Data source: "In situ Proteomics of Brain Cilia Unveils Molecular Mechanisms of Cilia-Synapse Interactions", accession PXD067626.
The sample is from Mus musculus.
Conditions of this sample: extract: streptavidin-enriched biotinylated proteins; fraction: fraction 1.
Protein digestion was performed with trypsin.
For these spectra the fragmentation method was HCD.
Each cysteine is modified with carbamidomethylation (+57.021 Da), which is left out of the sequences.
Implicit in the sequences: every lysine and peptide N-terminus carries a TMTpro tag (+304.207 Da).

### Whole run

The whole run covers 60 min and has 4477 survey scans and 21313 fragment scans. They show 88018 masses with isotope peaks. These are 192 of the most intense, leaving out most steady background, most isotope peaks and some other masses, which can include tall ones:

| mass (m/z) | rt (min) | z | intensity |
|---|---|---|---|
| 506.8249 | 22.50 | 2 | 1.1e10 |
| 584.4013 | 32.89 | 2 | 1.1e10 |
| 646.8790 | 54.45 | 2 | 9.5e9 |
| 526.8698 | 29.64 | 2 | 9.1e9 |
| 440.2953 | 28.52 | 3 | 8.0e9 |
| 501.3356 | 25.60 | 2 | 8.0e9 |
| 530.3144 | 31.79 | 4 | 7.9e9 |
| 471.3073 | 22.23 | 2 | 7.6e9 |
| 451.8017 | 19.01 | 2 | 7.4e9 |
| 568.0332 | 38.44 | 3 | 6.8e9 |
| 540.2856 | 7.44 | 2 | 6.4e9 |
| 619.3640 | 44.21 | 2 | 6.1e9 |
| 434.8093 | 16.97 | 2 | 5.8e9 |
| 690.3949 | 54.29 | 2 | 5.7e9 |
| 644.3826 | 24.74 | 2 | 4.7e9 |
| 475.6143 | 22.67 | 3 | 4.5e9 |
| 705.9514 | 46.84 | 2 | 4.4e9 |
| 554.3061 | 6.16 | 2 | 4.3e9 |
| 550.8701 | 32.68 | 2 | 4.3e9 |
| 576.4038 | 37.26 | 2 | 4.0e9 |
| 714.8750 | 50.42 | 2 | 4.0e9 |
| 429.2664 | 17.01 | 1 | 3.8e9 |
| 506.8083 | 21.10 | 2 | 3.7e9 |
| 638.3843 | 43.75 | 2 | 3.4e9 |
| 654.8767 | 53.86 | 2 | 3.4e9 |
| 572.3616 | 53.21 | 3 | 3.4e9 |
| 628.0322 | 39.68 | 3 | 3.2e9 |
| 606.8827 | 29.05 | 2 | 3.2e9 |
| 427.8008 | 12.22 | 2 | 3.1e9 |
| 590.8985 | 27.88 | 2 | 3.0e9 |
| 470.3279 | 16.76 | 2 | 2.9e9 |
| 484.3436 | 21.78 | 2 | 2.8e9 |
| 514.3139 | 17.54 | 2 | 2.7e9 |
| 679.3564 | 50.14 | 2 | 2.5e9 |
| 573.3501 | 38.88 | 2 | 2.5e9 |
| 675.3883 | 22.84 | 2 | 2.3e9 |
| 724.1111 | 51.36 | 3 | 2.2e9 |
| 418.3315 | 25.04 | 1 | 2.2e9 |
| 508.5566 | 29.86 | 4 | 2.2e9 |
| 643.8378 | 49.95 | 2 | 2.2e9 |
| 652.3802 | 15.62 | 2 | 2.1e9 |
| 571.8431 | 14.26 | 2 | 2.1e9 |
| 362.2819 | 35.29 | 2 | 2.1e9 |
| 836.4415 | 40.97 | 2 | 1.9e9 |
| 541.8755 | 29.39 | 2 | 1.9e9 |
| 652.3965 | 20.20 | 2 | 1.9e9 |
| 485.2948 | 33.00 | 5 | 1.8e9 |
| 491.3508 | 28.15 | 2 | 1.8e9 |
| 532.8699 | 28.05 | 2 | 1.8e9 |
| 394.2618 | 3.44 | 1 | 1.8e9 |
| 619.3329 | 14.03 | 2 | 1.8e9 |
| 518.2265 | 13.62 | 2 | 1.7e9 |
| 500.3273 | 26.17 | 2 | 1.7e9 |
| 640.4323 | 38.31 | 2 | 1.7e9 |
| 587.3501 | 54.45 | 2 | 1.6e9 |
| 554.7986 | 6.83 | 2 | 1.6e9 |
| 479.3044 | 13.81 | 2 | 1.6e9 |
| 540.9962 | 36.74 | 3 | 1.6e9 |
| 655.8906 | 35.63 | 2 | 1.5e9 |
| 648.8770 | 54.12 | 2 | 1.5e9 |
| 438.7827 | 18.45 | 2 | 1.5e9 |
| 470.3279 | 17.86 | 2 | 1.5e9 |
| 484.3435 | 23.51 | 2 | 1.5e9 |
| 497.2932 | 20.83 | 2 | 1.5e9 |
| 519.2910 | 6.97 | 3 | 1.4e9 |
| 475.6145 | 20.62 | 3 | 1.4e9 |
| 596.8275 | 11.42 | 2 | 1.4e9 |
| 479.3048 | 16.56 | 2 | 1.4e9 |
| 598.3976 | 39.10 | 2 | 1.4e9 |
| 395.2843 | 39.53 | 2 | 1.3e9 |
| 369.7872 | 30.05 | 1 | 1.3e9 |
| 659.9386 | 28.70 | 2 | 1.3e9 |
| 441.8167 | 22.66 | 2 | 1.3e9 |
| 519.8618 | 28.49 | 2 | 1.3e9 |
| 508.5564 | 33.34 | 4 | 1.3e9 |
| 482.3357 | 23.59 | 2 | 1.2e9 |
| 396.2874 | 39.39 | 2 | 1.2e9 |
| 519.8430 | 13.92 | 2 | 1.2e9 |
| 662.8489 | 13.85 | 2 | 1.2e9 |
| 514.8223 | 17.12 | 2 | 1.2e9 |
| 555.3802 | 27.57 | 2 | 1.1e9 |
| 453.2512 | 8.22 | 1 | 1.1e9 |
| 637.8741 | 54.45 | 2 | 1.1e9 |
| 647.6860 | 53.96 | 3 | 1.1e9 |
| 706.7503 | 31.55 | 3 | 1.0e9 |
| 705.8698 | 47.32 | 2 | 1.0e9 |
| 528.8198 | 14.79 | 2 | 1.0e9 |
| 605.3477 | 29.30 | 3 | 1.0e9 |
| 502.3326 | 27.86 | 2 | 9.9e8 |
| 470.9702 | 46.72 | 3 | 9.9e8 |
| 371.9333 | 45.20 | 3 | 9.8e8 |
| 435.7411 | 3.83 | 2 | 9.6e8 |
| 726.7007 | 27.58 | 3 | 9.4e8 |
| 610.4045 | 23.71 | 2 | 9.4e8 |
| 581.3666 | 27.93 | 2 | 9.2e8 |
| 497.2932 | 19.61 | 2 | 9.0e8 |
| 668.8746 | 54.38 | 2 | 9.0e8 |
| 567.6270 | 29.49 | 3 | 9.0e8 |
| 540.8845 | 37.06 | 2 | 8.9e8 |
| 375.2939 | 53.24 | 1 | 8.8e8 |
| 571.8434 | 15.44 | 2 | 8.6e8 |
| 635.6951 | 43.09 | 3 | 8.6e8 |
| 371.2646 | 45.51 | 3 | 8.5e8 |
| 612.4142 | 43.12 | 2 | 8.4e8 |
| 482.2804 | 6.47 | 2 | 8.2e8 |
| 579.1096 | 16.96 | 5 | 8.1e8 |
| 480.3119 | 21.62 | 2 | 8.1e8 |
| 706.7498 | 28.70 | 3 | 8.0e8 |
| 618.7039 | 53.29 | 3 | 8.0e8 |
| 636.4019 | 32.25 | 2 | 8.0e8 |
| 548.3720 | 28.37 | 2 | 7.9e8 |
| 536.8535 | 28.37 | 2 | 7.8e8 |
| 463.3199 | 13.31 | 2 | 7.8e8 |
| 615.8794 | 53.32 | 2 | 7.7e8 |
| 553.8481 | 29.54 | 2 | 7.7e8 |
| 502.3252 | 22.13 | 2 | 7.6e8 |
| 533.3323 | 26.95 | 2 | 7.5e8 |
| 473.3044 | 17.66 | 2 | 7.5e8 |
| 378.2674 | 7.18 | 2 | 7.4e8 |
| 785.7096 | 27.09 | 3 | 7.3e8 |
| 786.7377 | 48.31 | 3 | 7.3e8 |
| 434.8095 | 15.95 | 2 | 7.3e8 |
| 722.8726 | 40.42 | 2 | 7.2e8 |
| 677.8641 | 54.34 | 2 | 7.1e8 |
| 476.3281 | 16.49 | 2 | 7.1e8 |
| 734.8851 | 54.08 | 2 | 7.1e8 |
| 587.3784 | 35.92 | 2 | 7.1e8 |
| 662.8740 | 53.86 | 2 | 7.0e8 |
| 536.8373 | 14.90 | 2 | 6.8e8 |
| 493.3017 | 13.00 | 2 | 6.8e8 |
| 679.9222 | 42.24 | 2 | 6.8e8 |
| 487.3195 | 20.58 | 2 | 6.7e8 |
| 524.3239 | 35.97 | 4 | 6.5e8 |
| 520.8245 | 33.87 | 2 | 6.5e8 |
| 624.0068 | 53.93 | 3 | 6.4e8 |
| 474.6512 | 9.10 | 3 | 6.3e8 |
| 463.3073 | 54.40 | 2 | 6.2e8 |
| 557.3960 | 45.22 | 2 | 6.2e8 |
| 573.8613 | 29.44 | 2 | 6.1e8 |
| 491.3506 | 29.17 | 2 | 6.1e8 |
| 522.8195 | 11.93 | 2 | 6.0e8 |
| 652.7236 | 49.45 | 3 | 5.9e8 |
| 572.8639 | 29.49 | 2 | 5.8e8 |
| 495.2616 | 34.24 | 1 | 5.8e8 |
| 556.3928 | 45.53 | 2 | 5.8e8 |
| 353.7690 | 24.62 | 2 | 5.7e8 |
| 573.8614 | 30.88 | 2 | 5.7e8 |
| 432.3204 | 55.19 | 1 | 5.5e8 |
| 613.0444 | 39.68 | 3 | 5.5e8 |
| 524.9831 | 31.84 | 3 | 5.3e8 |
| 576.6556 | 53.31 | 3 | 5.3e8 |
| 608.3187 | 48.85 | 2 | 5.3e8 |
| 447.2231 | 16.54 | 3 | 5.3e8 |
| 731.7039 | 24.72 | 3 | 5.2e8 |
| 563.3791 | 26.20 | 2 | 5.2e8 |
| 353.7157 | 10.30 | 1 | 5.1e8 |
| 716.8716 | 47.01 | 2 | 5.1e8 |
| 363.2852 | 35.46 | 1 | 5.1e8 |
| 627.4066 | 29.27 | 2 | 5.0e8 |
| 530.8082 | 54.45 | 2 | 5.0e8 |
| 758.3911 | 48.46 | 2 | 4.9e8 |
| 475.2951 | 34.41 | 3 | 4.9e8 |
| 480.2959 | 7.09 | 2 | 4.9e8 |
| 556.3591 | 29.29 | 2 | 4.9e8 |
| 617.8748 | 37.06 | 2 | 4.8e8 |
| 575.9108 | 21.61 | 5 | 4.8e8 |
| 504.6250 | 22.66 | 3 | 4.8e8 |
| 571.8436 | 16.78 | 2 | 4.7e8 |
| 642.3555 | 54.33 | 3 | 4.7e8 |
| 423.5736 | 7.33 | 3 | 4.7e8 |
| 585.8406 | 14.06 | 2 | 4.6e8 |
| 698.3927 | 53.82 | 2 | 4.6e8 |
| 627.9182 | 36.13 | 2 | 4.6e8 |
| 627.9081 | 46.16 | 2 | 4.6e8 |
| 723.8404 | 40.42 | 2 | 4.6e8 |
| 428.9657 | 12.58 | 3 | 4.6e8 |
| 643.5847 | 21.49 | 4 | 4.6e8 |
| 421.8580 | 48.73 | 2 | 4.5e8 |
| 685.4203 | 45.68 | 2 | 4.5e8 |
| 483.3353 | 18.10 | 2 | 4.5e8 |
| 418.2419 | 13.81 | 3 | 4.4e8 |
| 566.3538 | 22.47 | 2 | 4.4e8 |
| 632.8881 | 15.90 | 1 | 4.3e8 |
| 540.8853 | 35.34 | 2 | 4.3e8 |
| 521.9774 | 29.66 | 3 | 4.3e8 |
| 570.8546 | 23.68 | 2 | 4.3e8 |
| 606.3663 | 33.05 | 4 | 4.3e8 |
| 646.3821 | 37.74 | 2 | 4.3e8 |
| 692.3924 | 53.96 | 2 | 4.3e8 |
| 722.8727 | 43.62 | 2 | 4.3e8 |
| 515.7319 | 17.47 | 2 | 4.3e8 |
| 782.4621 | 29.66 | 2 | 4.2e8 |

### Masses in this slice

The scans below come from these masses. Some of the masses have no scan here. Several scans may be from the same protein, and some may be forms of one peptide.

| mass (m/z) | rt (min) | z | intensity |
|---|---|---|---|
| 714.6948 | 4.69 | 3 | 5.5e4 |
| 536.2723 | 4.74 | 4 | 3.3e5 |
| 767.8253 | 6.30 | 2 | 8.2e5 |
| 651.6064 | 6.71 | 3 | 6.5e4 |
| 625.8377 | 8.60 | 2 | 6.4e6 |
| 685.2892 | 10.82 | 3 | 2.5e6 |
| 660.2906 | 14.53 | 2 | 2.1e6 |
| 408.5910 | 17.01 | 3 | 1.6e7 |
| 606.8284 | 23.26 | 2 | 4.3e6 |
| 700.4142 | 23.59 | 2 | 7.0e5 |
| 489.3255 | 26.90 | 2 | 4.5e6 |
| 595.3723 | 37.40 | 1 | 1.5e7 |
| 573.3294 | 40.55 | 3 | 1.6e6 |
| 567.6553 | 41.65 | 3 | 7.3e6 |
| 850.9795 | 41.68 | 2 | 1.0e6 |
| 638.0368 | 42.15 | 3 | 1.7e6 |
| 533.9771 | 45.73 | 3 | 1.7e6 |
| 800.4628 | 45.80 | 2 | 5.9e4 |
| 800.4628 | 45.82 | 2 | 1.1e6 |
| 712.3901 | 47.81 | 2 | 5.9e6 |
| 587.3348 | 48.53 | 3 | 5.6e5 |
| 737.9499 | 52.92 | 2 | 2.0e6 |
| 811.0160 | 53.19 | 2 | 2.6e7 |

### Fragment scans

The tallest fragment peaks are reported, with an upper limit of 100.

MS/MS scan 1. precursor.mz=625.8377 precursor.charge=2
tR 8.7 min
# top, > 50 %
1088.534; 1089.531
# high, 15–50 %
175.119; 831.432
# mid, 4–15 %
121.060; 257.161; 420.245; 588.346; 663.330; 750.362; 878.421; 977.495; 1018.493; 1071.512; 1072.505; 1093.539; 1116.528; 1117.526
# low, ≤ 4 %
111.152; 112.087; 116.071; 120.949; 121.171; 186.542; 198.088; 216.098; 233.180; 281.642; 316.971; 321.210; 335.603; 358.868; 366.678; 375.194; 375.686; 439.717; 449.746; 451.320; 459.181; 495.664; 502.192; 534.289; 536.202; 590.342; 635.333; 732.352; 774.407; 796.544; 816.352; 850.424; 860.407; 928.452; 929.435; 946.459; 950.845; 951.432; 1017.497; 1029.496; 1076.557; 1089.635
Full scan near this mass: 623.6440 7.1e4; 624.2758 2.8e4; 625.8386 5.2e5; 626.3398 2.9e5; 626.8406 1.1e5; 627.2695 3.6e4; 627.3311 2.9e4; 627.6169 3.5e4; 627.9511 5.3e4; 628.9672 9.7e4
Top hit: DGGESQVVR 99%
Peaks accounted for:
| m/z | ion |
|---|---|
| 112.087 | imm. R-NH3 |
| 175.119 | y1 |
| 257.161 | y2-NH3 |
| 420.245 | b1 |
| 534.289 | b3 |
| 588.346 | y5 |
| 635.333 | a4 |
| 663.330 | b4 |
| 732.352 | b5-H2O |
| 750.362 | b5 |
| 774.407 | y7 |
| 831.432 | y8 |
| 850.424 | a6 |
| 860.407 | b6-H2O |
| 878.421 | b6 |
| 977.495 | b7 |
| 1076.557 | b8 |

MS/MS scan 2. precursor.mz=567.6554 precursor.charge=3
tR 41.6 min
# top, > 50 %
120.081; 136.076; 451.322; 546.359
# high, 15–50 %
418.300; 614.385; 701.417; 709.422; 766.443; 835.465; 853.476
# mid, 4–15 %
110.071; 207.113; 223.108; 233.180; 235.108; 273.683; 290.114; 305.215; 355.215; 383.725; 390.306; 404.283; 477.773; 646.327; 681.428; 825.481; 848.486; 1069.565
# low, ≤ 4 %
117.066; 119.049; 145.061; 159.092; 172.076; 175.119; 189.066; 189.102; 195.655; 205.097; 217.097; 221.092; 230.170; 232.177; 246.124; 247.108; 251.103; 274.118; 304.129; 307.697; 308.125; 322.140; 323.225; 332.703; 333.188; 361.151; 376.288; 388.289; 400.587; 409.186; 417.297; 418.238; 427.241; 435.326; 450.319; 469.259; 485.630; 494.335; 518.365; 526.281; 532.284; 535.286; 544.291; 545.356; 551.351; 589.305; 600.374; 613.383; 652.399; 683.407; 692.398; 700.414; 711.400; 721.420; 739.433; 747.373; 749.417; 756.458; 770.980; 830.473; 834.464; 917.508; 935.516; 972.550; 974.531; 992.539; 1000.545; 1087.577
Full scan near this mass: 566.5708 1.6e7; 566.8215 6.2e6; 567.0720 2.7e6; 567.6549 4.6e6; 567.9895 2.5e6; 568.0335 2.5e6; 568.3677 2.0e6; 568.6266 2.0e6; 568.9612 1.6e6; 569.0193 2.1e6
Top hit: IQYGSFSYK 99%
Peaks accounted for:
| m/z | ion |
|---|---|
| 117.066 | int(GS-CO) |
| 120.081 | imm. F |
| 136.076 | imm. Y |
| 145.061 | int(GS) |
| 207.113 | int(SF-CO) |
| 217.097 | int(SF-H2O) |
| 221.092 | int(YG) |
| 223.108 | int(SY-CO) |
| 235.108 | int(SF) |
| 251.103 | int(SY) |
| 290.114 | int(YGS-H2O) |
| 304.129 | int(SFS-H2O) |
| 305.215 | cleaved tag |
| 307.697 | y2++ |
| 308.125 | int(YGS) |
| 322.140 | int(SFS) |
| 390.306 | a1 |
| 418.300 | b1 |
| 451.322 | y1 |
| 518.365 | a2 |
| 546.359 | b2 |
| 614.385 | y2 |
| 681.428 | a3 |
| 683.407 | y3-H2O |
| 692.398 | b3-NH3 |
| 701.417 | y3 |
| 709.422 | b3 |
| 749.417 | b4-NH3 |
| 766.443 | b4 |
| 825.481 | a5 |
| 830.473 | y4-H2O |
| 835.465 | b5-H2O |
| 848.486 | y4 |
| 853.476 | b5 |
| 917.508 | y5-H2O |
| 935.516 | y5 |
| 972.550 | a6 |
| 974.531 | y6-H2O |
| 992.539 | y6 |
| 1000.545 | b6 |
| 1069.565 | b7-H2O |
| 1087.577 | b7 |

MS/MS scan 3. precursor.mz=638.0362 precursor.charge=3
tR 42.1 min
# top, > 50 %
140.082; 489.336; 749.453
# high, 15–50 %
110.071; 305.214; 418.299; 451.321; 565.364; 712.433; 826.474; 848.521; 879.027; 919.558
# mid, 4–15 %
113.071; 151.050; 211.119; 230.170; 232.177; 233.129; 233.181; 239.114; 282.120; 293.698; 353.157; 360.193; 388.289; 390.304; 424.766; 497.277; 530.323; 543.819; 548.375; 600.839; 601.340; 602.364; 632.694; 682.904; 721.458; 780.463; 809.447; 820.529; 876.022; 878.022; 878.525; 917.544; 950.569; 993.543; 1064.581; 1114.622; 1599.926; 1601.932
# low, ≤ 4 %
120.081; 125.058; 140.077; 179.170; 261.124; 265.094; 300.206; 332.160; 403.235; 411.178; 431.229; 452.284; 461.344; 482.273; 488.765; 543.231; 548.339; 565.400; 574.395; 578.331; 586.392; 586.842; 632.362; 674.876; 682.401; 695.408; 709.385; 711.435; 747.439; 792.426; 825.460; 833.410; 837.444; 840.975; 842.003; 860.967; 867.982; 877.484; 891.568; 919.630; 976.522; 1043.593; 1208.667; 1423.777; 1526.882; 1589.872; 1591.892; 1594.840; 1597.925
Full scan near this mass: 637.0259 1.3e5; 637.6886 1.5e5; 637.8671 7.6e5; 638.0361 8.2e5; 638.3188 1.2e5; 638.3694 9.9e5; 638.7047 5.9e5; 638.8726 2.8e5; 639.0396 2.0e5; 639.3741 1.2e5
Top hit: IAPYVTHNFNK 75%
Peaks accounted for:
| m/z | ion |
|---|---|
| 110.071 | imm. H |
| 120.081 | imm. F |
| 211.119 | int(TH-CO) |
| 233.129 | int(PY-CO) |
| 239.114 | int(TH) |
| 261.124 | int(PY) |
| 305.214 | cleaved tag |
| 332.160 | int(APY) |
| 353.157 | int(THN) |
| 360.193 | int(PYV) |
| 390.304 | a1 |
| 418.299 | b1 |
| 431.229 | int(APYV) |
| 451.321 | y1 |
| 461.344 | a2 |
| 482.273 | y5++ |
| 489.336 | b2 |
| 543.819 | b7++ |
| 548.339 | y2-NH3 |
| 565.364 | y2 |
| 586.392 | b3 |
| 600.839 | b8++ |
| 601.340 | b8++ iso1 |
| 632.362 | p-NH3+++ |
| 695.408 | y3-NH3 |
| 712.433 | y3 |
| 721.458 | a4 |
| 749.453 | b4 |
| 809.447 | y4-NH3 |
| 820.529 | a5 |
| 826.474 | y4 |
| 848.521 | b5 |
| 1064.581 | y6 |
| 1423.777 | y9 |

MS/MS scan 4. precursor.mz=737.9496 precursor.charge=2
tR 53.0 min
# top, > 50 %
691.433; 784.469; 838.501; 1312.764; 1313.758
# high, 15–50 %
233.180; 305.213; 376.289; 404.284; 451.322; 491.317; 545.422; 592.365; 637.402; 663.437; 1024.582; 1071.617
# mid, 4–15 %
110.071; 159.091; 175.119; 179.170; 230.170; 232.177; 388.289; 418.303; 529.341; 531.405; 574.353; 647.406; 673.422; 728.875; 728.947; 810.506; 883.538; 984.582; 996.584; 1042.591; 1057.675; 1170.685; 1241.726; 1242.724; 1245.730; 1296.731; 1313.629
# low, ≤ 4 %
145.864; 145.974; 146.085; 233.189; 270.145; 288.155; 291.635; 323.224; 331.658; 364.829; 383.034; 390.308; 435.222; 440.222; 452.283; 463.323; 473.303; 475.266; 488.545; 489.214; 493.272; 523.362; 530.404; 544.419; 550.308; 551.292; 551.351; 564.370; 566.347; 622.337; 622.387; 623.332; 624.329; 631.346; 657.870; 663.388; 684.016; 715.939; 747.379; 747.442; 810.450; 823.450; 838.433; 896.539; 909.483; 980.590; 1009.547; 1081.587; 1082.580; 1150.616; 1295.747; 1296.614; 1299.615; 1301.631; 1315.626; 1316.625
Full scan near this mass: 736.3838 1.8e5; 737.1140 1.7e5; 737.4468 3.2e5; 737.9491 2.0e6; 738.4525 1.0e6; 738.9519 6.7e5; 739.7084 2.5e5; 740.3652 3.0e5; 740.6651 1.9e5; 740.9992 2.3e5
Top hit: VSTVFWK 98%
Peaks accounted for:
| m/z | ion |
|---|---|
| 159.091 | imm. W |
| 270.145 | int(STV-H2O) |
| 288.155 | int(STV) |
| 305.213 | cleaved tag |
| 376.289 | a1 |
| 404.284 | b1 |
| 435.222 | int(STVF) |
| 451.322 | y1 |
| 463.323 | a2 |
| 473.303 | b2-H2O |
| 491.317 | b2 |
| 564.370 | a3 |
| 574.353 | b3-H2O |
| 592.365 | b3 |
| 637.402 | y2 |
| 663.437 | a4 |
| 673.422 | b4-H2O |
| 691.433 | b4 |
| 728.947 | p-H2O++ |
| 784.469 | y3 |
| 810.506 | a5 |
| 838.501 | b5 |
| 883.538 | y4 |
| 984.582 | y5 |
| 996.584 | a6 |
| 1024.582 | b6 |
| 1071.617 | y6 |

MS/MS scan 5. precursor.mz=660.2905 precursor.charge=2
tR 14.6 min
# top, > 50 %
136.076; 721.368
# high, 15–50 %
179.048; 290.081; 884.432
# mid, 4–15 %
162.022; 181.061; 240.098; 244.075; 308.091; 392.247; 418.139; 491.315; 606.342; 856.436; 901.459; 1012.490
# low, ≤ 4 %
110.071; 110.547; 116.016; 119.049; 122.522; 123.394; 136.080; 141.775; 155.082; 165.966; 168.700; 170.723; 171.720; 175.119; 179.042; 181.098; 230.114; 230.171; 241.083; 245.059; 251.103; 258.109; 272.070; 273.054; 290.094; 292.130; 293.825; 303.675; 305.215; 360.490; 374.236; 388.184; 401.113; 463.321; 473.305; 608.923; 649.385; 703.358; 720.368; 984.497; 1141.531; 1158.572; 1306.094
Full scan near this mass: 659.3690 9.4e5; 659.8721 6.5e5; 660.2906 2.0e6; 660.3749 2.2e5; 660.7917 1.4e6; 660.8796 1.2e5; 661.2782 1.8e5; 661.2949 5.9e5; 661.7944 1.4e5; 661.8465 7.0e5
Top hit: SVDDYQEC 99%
Peaks accounted for:
| m/z | ion |
|---|---|
| 136.076 | imm. Y |
| 179.048 | y1 |
| 230.114 | int(QE-CO) |
| 240.098 | int(QE-H2O) |
| 258.109 | int(QE) |
| 290.081 | y2-H2O |
| 292.130 | int(YQ) |
| 305.215 | cleaved tag |
| 308.091 | y2 |
| 392.247 | b1 |
| 418.139 | y3-H2O |
| 463.321 | a2 |
| 473.305 | b2-H2O |
| 491.315 | b2 |
| 606.342 | b3 |
| 703.358 | b4-H2O |
| 721.368 | b4 |
| 856.436 | a5 |
| 884.432 | b5 |
| 984.497 | a6 |
| 1012.490 | b6 |
| 1141.531 | b7 |

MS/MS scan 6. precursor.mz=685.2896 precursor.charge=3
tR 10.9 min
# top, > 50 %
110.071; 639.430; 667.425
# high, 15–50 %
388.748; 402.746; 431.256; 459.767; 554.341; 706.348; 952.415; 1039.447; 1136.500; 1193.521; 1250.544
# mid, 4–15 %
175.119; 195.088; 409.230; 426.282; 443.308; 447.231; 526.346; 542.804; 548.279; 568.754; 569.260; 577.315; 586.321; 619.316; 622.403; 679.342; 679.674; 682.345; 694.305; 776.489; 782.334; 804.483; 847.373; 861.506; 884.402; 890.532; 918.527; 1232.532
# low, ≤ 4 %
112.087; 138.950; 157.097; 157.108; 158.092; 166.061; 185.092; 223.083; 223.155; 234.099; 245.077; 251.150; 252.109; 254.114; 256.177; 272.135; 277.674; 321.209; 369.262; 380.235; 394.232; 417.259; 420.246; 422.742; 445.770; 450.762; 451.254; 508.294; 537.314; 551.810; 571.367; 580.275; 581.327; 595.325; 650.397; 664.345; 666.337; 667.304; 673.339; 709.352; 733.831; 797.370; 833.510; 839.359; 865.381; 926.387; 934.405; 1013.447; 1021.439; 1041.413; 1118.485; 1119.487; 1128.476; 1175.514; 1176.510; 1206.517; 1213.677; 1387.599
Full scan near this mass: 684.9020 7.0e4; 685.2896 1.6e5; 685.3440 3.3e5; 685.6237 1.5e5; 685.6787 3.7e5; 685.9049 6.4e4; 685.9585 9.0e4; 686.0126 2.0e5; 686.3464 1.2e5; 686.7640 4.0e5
Top hit: DCSDGSDESDLCPHR 99%
Peaks accounted for:
| m/z | ion |
|---|---|
| 110.071 | imm. H |
| 112.087 | imm. R-NH3 |
| 157.108 | y1-H2O |
| 158.092 | y1-NH3 |
| 175.119 | y1 |
| 409.230 | y3 |
| 420.246 | b1 |
| 569.260 | y4 |
| 580.275 | b2 |
| 667.304 | b3 |
| 682.345 | y5 |
| 782.334 | b4 |
| 797.370 | y6 |
| 839.359 | b5 |
| 884.402 | y7 |
| 926.387 | b6 |
| 1013.447 | y8 |
| 1041.413 | b7 |
| 1128.476 | y9 |

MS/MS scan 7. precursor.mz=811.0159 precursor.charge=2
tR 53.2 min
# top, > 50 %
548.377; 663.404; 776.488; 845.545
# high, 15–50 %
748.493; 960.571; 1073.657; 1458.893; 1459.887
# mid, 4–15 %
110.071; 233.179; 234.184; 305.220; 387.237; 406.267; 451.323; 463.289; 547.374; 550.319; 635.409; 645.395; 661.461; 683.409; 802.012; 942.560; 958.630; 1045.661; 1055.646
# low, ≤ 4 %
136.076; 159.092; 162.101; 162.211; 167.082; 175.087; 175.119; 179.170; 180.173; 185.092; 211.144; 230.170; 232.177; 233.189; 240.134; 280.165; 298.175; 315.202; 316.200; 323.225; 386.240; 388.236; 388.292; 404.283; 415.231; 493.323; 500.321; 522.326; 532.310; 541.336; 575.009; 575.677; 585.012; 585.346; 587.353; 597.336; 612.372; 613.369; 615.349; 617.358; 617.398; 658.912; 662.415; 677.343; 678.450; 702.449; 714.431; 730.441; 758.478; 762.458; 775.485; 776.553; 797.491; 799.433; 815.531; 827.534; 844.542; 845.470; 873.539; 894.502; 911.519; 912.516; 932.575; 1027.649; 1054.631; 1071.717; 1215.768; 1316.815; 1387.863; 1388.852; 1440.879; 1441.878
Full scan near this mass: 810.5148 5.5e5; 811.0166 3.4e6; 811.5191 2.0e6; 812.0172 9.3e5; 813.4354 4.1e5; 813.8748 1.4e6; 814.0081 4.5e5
Top hit: TGSLLPSLPK 99%
Peaks accounted for:
| m/z | ion |
|---|---|
| 167.082 | int(PS-H2O) |
| 185.092 | int(PS) |
| 211.144 | int(LP) |
| 280.165 | int(LPS-H2O) |
| 298.175 | int(LPS) |
| 406.267 | b1 |
| 451.323 | y1 |
| 463.289 | b2 |
| 522.326 | a3 |
| 532.310 | b3-H2O |
| 548.377 | y2 |
| 550.319 | b3 |
| 635.409 | a4 |
| 645.395 | b4-H2O |
| 661.461 | y3 |
| 663.404 | b4 |
| 748.493 | y4 |
| 758.478 | b5-H2O |
| 776.488 | b5 |
| 802.012 | p-H2O++ |
| 827.534 | y5-H2O |
| 845.545 | y5 |
| 873.539 | b6 |
| 932.575 | a7 |
| 942.560 | b7-H2O |
| 958.630 | y6 |
| 960.571 | b7 |
| 1045.661 | a8 |
| 1055.646 | b8-H2O |
| 1071.717 | y7 |
| 1073.657 | b8 |
| 1215.768 | y9 |

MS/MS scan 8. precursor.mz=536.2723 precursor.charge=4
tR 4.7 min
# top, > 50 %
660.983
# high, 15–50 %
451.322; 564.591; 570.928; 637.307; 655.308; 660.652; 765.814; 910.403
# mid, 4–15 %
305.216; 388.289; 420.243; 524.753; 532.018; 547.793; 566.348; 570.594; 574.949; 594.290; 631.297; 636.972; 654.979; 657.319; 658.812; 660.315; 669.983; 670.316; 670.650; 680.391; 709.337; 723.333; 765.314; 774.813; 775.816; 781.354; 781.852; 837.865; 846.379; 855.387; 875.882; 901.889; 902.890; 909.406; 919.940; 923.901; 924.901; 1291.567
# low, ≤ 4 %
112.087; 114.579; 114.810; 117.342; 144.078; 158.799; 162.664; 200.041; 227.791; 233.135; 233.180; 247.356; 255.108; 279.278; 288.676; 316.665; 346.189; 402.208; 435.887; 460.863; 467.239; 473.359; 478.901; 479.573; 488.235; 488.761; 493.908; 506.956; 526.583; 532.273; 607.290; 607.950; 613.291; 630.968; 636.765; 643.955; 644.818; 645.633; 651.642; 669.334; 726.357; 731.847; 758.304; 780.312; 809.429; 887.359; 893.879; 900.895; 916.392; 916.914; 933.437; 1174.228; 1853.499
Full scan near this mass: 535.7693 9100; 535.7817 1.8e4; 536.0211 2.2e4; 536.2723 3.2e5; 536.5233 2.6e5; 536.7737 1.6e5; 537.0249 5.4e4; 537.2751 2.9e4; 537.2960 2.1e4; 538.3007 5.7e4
Top hit: DRDNQDREENDK 99%
Peaks accounted for:
| m/z | ion |
|---|---|
| 112.087 | imm. R-NH3 |
| 288.676 | b2++ |
| 305.216 | cleaved tag |
| 346.189 | b3++ |
| 402.208 | b7+++ |
| 420.243 | b1 |
| 451.322 | y1 |
| 467.239 | b5++ |
| 488.235 | b9+++ |
| 524.753 | b6++ |
| 532.018 | p-NH3++++ |
| 532.273 | p-NH3++++ iso1 |
| 547.793 | y6++ |
| 564.591 | b11+++ |
| 566.348 | y2 |
| 574.949 | y11+++ |
| 594.290 | b7-NH3++ |
| 658.812 | b8-NH3++ |
| 669.334 | y8++ |
| 680.391 | y3 |
| 723.333 | b9-NH3++ |
| 726.357 | y9++ |
| 731.847 | b9++ |
| 809.429 | y4 |
| 837.865 | b11-NH3++ |
| 846.379 | b11++ |

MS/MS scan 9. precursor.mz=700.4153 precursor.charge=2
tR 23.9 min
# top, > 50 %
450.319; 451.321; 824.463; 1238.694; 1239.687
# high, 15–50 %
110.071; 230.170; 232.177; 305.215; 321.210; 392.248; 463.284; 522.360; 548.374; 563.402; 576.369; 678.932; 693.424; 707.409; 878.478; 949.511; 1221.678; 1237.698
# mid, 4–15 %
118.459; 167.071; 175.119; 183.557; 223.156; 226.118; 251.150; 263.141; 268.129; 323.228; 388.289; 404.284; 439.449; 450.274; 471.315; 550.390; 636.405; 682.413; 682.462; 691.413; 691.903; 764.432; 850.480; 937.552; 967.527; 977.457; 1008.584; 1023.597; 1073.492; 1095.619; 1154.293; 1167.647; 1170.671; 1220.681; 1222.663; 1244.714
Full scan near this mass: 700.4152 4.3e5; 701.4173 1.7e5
Top hit: SAIMGNAK 99%
Peaks accounted for:
| m/z | ion |
|---|---|
| 305.215 | cleaved tag |
| 392.248 | b1 |
| 451.321 | y1 |
| 463.284 | b2 |
| 522.360 | y2 |
| 548.374 | a3 |
| 576.369 | b3 |
| 636.405 | y3 |
| 691.413 | p-H2O++ |
| 691.903 | p-NH3++ |
| 693.424 | y4 |
| 707.409 | b4 |
| 764.432 | b5 |
| 824.463 | y5 |
| 850.480 | a6 |
| 878.478 | b6 |
| 937.552 | y6 |
| 949.511 | b7 |
| 1008.584 | y7 |

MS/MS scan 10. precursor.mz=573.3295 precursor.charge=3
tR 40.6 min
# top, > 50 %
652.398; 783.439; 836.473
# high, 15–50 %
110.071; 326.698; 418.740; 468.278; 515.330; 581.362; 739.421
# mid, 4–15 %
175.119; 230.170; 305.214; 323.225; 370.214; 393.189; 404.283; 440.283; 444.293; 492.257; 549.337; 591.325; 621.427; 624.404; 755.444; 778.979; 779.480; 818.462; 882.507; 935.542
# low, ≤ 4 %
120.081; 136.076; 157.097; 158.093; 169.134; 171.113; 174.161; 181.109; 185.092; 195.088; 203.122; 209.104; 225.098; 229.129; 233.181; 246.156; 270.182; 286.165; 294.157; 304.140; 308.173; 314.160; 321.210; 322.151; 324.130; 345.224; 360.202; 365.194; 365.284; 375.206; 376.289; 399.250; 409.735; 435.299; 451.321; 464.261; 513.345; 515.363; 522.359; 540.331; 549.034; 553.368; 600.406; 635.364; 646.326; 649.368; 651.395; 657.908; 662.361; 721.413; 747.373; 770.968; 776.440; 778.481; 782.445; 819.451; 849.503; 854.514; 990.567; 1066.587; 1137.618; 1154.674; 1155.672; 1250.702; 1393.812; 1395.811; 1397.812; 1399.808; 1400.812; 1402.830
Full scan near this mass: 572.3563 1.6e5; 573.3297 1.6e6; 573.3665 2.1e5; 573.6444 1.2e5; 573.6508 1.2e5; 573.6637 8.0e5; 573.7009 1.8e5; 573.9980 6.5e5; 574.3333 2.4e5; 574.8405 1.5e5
Top hit: YLAMVPSHAVVAR 99%
Peaks accounted for:
| m/z | ion |
|---|---|
| 110.071 | imm. H |
| 136.076 | imm. Y |
| 157.097 | int(PS-CO) |
| 158.093 | y1-NH3 |
| 171.113 | int(AV) |
| 175.119 | y1 |
| 181.109 | int(HA-CO) |
| 185.092 | int(PS) |
| 209.104 | int(HA) |
| 225.098 | int(SH) |
| 229.129 | y2-NH3 |
| 246.156 | y2 |
| 270.182 | int(AVV) |
| 304.140 | int(PSH-H2O) |
| 305.214 | cleaved tag |
| 308.173 | int(HAV) |
| 322.151 | int(PSH) |
| 326.698 | y6++ |
| 345.224 | y3 |
| 370.214 | y7++ |
| 393.189 | int(PSHA) |
| 409.735 | y8-H2O++ |
| 418.740 | y8++ |
| 440.283 | a1 |
| 444.293 | y4 |
| 468.278 | b1 |
| 492.257 | int(PSHAV) |
| 515.330 | y5 |
| 553.368 | a2 |
| 581.362 | b2 |
| 591.325 | int(PSHAVV) |
| 624.404 | a3 |
| 635.364 | y6-NH3 |
| 652.398 | b3 |
| 721.413 | y7-H2O |
| 739.421 | y7 |
| 755.444 | a4 |
| 783.439 | b4 |
| 818.462 | y8-H2O |
| 819.451 | y8-NH3 |
| 836.473 | y8 |
| 854.514 | a5 |
| 882.507 | b5 |
| 935.542 | y9 |
| 1066.587 | b7 |
| 1137.618 | y11 |
| 1250.702 | y12 |

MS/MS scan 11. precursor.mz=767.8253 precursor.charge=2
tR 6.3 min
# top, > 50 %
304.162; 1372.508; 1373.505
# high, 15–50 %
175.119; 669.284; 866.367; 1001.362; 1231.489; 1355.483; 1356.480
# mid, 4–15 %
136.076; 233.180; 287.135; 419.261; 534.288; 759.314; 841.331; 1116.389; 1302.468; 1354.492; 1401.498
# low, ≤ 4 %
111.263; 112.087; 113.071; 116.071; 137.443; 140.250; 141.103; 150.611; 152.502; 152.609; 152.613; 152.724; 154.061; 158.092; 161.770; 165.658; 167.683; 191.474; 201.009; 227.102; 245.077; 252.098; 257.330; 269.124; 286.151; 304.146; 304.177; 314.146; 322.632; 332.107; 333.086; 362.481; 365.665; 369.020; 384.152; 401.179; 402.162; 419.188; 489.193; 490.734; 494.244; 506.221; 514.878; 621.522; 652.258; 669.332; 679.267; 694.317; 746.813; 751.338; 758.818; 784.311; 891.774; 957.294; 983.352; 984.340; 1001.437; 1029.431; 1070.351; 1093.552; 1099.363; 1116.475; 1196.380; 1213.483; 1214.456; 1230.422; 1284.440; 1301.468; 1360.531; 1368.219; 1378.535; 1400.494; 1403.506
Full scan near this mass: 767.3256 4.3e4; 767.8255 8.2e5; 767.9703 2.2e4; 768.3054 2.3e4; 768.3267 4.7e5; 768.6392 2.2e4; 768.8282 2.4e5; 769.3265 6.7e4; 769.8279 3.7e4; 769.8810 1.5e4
Top hit: NDCGDYSDER 99%
Peaks accounted for:
| m/z | ion |
|---|---|
| 112.087 | imm. R-NH3 |
| 136.076 | imm. Y |
| 158.092 | y1-NH3 |
| 175.119 | y1 |
| 245.077 | int(DE) |
| 286.151 | y2-H2O |
| 287.135 | y2-NH3 |
| 304.162 | y2 |
| 332.107 | int(SDE) |
| 333.086 | int(DCG) |
| 384.152 | y6-NH3++ |
| 401.179 | y3-H2O |
| 402.162 | y3-NH3 |
| 419.188 | y3 |
| 419.261 | b1 |
| 489.193 | y4-NH3 |
| 506.221 | y4 |
| 534.288 | b2 |
| 652.258 | y5-NH3 |
| 669.284 | y5 |
| 694.317 | b3 |
| 751.338 | b4 |
| 758.818 | p-H2O++ |
| 759.314 | p-NH3++ |
| 784.311 | y6 |
| 841.331 | y7 |
| 866.367 | b5 |
| 983.352 | y8-H2O |
| 984.340 | y8-NH3 |
| 1001.362 | y8 |
| 1001.437 | a6 |
| 1029.431 | b6 |
| 1099.363 | y9-NH3 |
| 1116.389 | y9 |
| 1213.483 | b8-H2O |
| 1214.456 | b8-NH3 |
| 1231.489 | b8 |
| 1360.531 | b9 |

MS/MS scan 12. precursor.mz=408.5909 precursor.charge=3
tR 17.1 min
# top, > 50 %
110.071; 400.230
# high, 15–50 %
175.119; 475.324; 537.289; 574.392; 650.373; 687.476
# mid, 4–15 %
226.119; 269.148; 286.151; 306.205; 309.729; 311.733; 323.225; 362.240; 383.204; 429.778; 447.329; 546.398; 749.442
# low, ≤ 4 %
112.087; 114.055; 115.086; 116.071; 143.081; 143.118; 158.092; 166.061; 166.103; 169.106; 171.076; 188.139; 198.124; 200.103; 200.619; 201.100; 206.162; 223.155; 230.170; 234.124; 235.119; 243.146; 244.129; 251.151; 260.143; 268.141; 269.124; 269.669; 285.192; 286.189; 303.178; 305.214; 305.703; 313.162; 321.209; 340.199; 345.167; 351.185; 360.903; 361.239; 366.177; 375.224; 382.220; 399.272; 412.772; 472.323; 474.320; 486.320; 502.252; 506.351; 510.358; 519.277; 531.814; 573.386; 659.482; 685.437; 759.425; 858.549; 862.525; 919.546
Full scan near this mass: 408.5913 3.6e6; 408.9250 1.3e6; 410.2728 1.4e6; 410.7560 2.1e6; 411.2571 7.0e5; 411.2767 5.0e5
Top hit: GIVLHPQR 99%
Peaks accounted for:
| m/z | ion |
|---|---|
| 110.071 | imm. H |
| 112.087 | imm. R-NH3 |
| 158.092 | y1-NH3 |
| 175.119 | y1 |
| 198.124 | int(PQ-CO) |
| 200.619 | y3++ |
| 223.155 | int(LH-CO) |
| 226.119 | int(PQ) |
| 235.119 | int(HP) |
| 251.151 | int(LH) |
| 269.148 | y4++ |
| 286.151 | y2-NH3 |
| 303.178 | y2 |
| 305.214 | cleaved tag |
| 362.240 | b1 |
| 375.224 | y6++ |
| 382.220 | y3-H2O |
| 383.204 | y3-NH3 |
| 400.230 | y3 |
| 412.772 | b5++ |
| 447.329 | a2 |
| 475.324 | b2 |
| 519.277 | y4-H2O |
| 537.289 | y4 |
| 546.398 | a3 |
| 574.392 | b3 |
| 650.373 | y5 |
| 659.482 | a4 |
| 687.476 | b4 |
| 749.442 | y6 |
| 862.525 | y7 |

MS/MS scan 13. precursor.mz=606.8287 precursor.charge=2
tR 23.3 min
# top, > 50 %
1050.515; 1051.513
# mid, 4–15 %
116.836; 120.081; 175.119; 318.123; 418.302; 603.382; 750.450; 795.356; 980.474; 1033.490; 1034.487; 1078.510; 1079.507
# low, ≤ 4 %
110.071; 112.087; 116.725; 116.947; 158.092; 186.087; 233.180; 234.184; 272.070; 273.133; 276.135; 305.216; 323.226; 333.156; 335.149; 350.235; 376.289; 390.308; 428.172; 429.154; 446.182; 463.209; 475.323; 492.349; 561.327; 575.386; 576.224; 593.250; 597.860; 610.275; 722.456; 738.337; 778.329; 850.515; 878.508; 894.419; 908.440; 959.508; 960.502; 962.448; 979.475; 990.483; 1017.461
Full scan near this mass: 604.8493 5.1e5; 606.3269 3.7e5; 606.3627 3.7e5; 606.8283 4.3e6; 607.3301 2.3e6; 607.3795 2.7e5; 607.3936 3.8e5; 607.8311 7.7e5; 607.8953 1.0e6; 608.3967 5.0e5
Top hit: LGQFQCR 99%
Peaks accounted for:
| m/z | ion |
|---|---|
| 112.087 | imm. R-NH3 |
| 120.081 | imm. F |
| 158.092 | y1-NH3 |
| 175.119 | y1 |
| 305.216 | cleaved tag |
| 318.123 | y2-NH3 |
| 333.156 | int(GQF) |
| 335.149 | y2 |
| 390.308 | a1 |
| 418.302 | b1 |
| 446.182 | y3-NH3 |
| 463.209 | y3 |
| 475.323 | b2 |
| 575.386 | a3 |
| 593.250 | y4-NH3 |
| 603.382 | b3 |
| 610.275 | y4 |
| 722.456 | a4 |
| 738.337 | y5 |
| 750.450 | b4 |
| 778.329 | y6-NH3 |
| 795.356 | y6 |
| 850.515 | a5 |
| 878.508 | b5 |

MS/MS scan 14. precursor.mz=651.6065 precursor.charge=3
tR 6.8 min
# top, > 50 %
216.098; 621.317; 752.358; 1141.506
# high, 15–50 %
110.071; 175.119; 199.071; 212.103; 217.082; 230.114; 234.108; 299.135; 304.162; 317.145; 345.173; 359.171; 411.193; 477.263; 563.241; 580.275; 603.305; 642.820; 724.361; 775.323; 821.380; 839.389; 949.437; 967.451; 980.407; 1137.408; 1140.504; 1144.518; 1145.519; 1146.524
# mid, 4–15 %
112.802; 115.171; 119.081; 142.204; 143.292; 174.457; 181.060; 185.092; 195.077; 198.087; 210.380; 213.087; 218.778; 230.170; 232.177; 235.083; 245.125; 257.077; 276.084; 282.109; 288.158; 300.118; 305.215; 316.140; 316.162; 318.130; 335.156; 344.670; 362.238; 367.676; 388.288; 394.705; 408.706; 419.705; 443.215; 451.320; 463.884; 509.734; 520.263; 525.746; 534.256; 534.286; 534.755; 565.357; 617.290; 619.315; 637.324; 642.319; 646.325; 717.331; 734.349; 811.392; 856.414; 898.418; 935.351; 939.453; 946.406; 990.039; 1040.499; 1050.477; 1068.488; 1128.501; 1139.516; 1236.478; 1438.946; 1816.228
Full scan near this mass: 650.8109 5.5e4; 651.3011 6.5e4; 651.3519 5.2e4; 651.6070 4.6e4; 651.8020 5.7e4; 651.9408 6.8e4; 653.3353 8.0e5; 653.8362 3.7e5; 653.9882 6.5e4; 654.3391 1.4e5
Top hit: CDHVSDCPDGSDER 99%
Peaks accounted for:
| m/z | ion |
|---|---|
| 110.071 | imm. H |
| 175.119 | y1 |
| 304.162 | y2 |
| 305.215 | cleaved tag |
| 359.171 | b3++ |
| 408.706 | b4++ |
| 443.215 | b5-H2O++ |
| 509.734 | b6++ |
| 563.241 | y5 |
| 580.275 | b2 |
| 717.331 | b3 |
| 775.323 | y7 |
| 935.351 | y8 |
| 1137.408 | y10 |
| 1236.478 | y11 |

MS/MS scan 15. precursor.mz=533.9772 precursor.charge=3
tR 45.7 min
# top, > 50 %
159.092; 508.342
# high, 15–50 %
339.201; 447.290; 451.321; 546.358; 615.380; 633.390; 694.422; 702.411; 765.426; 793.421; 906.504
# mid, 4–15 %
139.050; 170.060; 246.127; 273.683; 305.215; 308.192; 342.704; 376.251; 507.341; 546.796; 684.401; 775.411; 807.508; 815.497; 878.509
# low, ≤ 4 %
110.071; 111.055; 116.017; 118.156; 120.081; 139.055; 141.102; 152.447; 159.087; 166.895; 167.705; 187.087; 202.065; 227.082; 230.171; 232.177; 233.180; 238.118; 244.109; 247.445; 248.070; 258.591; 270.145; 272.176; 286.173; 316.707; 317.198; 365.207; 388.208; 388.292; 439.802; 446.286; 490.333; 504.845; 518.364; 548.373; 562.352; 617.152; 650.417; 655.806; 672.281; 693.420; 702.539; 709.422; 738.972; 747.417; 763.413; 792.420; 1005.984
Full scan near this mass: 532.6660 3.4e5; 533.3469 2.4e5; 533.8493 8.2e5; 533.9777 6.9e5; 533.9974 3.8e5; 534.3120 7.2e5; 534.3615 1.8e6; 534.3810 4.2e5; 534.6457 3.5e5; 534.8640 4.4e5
Top hit: AAVSCLWGK 99%
Peaks accounted for:
| m/z | ion |
|---|---|
| 159.092 | imm. W |
| 244.109 | int(WG) |
| 248.070 | int(SC) |
| 305.215 | cleaved tag |
| 339.201 | y3-NH3++ |
| 376.251 | b1 |
| 447.290 | b2 |
| 451.321 | y1 |
| 490.333 | y2-H2O |
| 508.342 | y2 |
| 518.364 | a3 |
| 546.358 | b3 |
| 615.380 | b4-H2O |
| 633.390 | b4 |
| 694.422 | y3 |
| 765.426 | a5 |
| 775.411 | b5-H2O |
| 793.421 | b5 |
| 807.508 | y4 |
| 878.509 | a6 |
| 906.504 | b6 |

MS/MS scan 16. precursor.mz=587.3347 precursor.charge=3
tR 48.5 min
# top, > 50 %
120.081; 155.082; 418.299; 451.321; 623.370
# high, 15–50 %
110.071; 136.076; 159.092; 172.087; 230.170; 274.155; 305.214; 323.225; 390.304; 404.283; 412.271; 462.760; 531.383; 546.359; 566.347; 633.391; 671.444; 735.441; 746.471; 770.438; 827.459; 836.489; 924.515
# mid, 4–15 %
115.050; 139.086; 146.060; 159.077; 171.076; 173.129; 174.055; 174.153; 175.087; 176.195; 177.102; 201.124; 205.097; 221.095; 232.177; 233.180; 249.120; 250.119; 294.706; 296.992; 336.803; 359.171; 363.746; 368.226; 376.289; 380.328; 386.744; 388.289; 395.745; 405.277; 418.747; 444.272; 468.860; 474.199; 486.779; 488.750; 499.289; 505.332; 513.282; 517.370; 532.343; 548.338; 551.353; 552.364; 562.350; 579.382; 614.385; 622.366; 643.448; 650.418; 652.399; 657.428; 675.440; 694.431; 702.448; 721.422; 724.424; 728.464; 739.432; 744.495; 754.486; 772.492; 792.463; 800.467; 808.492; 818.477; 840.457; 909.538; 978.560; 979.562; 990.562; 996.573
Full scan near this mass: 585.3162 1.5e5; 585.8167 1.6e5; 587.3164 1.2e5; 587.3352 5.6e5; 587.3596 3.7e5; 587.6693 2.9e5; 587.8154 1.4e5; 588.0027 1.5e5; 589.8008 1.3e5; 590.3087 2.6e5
Top hit: ILGM[Oxidation]TPGFGDK 99%
Peaks accounted for:
| m/z | ion |
|---|---|
| 120.081 | imm. F |
| 155.082 | int(PG) |
| 177.102 | int(GF-CO) |
| 205.097 | int(GF) |
| 305.214 | cleaved tag |
| 359.171 | int(PGFG) |
| 390.304 | a1 |
| 418.299 | b1 |
| 451.321 | y1 |
| 462.760 | y6++ |
| 474.199 | int(PGFGD) |
| 513.282 | y7++ |
| 531.383 | b2 |
| 548.338 | y2-H2O |
| 566.347 | y2 |
| 623.370 | y3 |
| 671.444 | b4-CH4SO |
| 735.441 | b4 |
| 770.438 | y4 |
| 772.492 | b5-CH4SO |
| 808.492 | a5 |
| 818.477 | b5-H2O |
| 827.459 | y5 |
| 836.489 | b5 |
| 924.515 | y6 |
| 990.562 | b7 |

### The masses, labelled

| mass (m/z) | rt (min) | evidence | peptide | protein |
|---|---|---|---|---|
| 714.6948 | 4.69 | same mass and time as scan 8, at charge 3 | DRDNQDREENDK | Eif3a |
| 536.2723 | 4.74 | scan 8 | DRDNQDREENDK | Eif3a |
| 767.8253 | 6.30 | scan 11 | NDCGDYSDER | Lrp2 (or a close relative) |
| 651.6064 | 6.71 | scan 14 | CDHVSDCPDGSDER | Lrp2 |
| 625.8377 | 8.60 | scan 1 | DGGESQVVR | Lrp2 |
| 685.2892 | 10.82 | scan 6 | DCSDGSDESDLCPHR | Lrp2 |
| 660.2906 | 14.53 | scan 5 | SVDDYQEC | TF of Bos taurus, a contaminant |
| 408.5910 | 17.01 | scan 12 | GIVLHPQR | Lrp2 |
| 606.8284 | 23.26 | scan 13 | LGQFQCR | Lrp2 |
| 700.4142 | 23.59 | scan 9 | SAIMGNAK | Hbb-b1 (or a close relative) |
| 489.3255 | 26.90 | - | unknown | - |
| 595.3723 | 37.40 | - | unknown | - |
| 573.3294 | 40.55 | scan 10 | YLAMVPSHAVVAR | TF of Bos taurus, a contaminant |
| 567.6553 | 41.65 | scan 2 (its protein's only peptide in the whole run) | IQYGSFSYK | Miox (rests on one peptide) |
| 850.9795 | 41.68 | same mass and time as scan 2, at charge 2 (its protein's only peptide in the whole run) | IQYGSFSYK | Miox (rests on one peptide) |
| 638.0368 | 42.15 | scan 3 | IAPYVTHNFNK (uncertain) | - |
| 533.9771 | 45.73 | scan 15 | AAVSCLWGK | Hbb-b1 (or a close relative) |
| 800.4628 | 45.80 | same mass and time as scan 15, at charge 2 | AAVSCLWGK | Hbb-b1 (or a close relative) |
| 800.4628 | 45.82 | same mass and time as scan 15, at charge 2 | AAVSCLWGK | Hbb-b1 (or a close relative) |
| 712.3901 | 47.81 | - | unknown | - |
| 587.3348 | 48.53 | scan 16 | ILGM[Oxidation]TPGFGDK | Glud1 |
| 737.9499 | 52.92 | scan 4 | VSTVFWK | Eif3a |
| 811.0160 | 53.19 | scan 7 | TGSLLPSLPK | Lrp2 |

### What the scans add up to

- Scans 1, 6, 7, 11, 12, 13 and 14: 7 peptides of Low-density lipoprotein receptor-related protein 2 (Lrp2, A2ARV4). These scans cover residues 127-140, 2265-2273, 3018-3027, 3327-3334, 3539-3553, 3557-3563 and 4452-4461 of its 4660 residues. 1 of the peptides could also come from a close relative.
- Scans 4 and 8: 2 peptides of Eukaryotic translation initiation factor 3 subunit A (Eif3a, P23116). These scans cover residues 279-285 and 1171-1182 of its 1344 residues.
- Scans 5 and 10: 2 peptides of Serotransferrin (TF, Q29443, Bos taurus), a common contaminant. These scans cover residues 257-277 of its 704 residues.
- Scans 9 and 15: 2 peptides of Hemoglobin subunit beta-1 (Hbb-b1, P02088). These scans cover residues 10-18 and 53-60 of its 147 residues.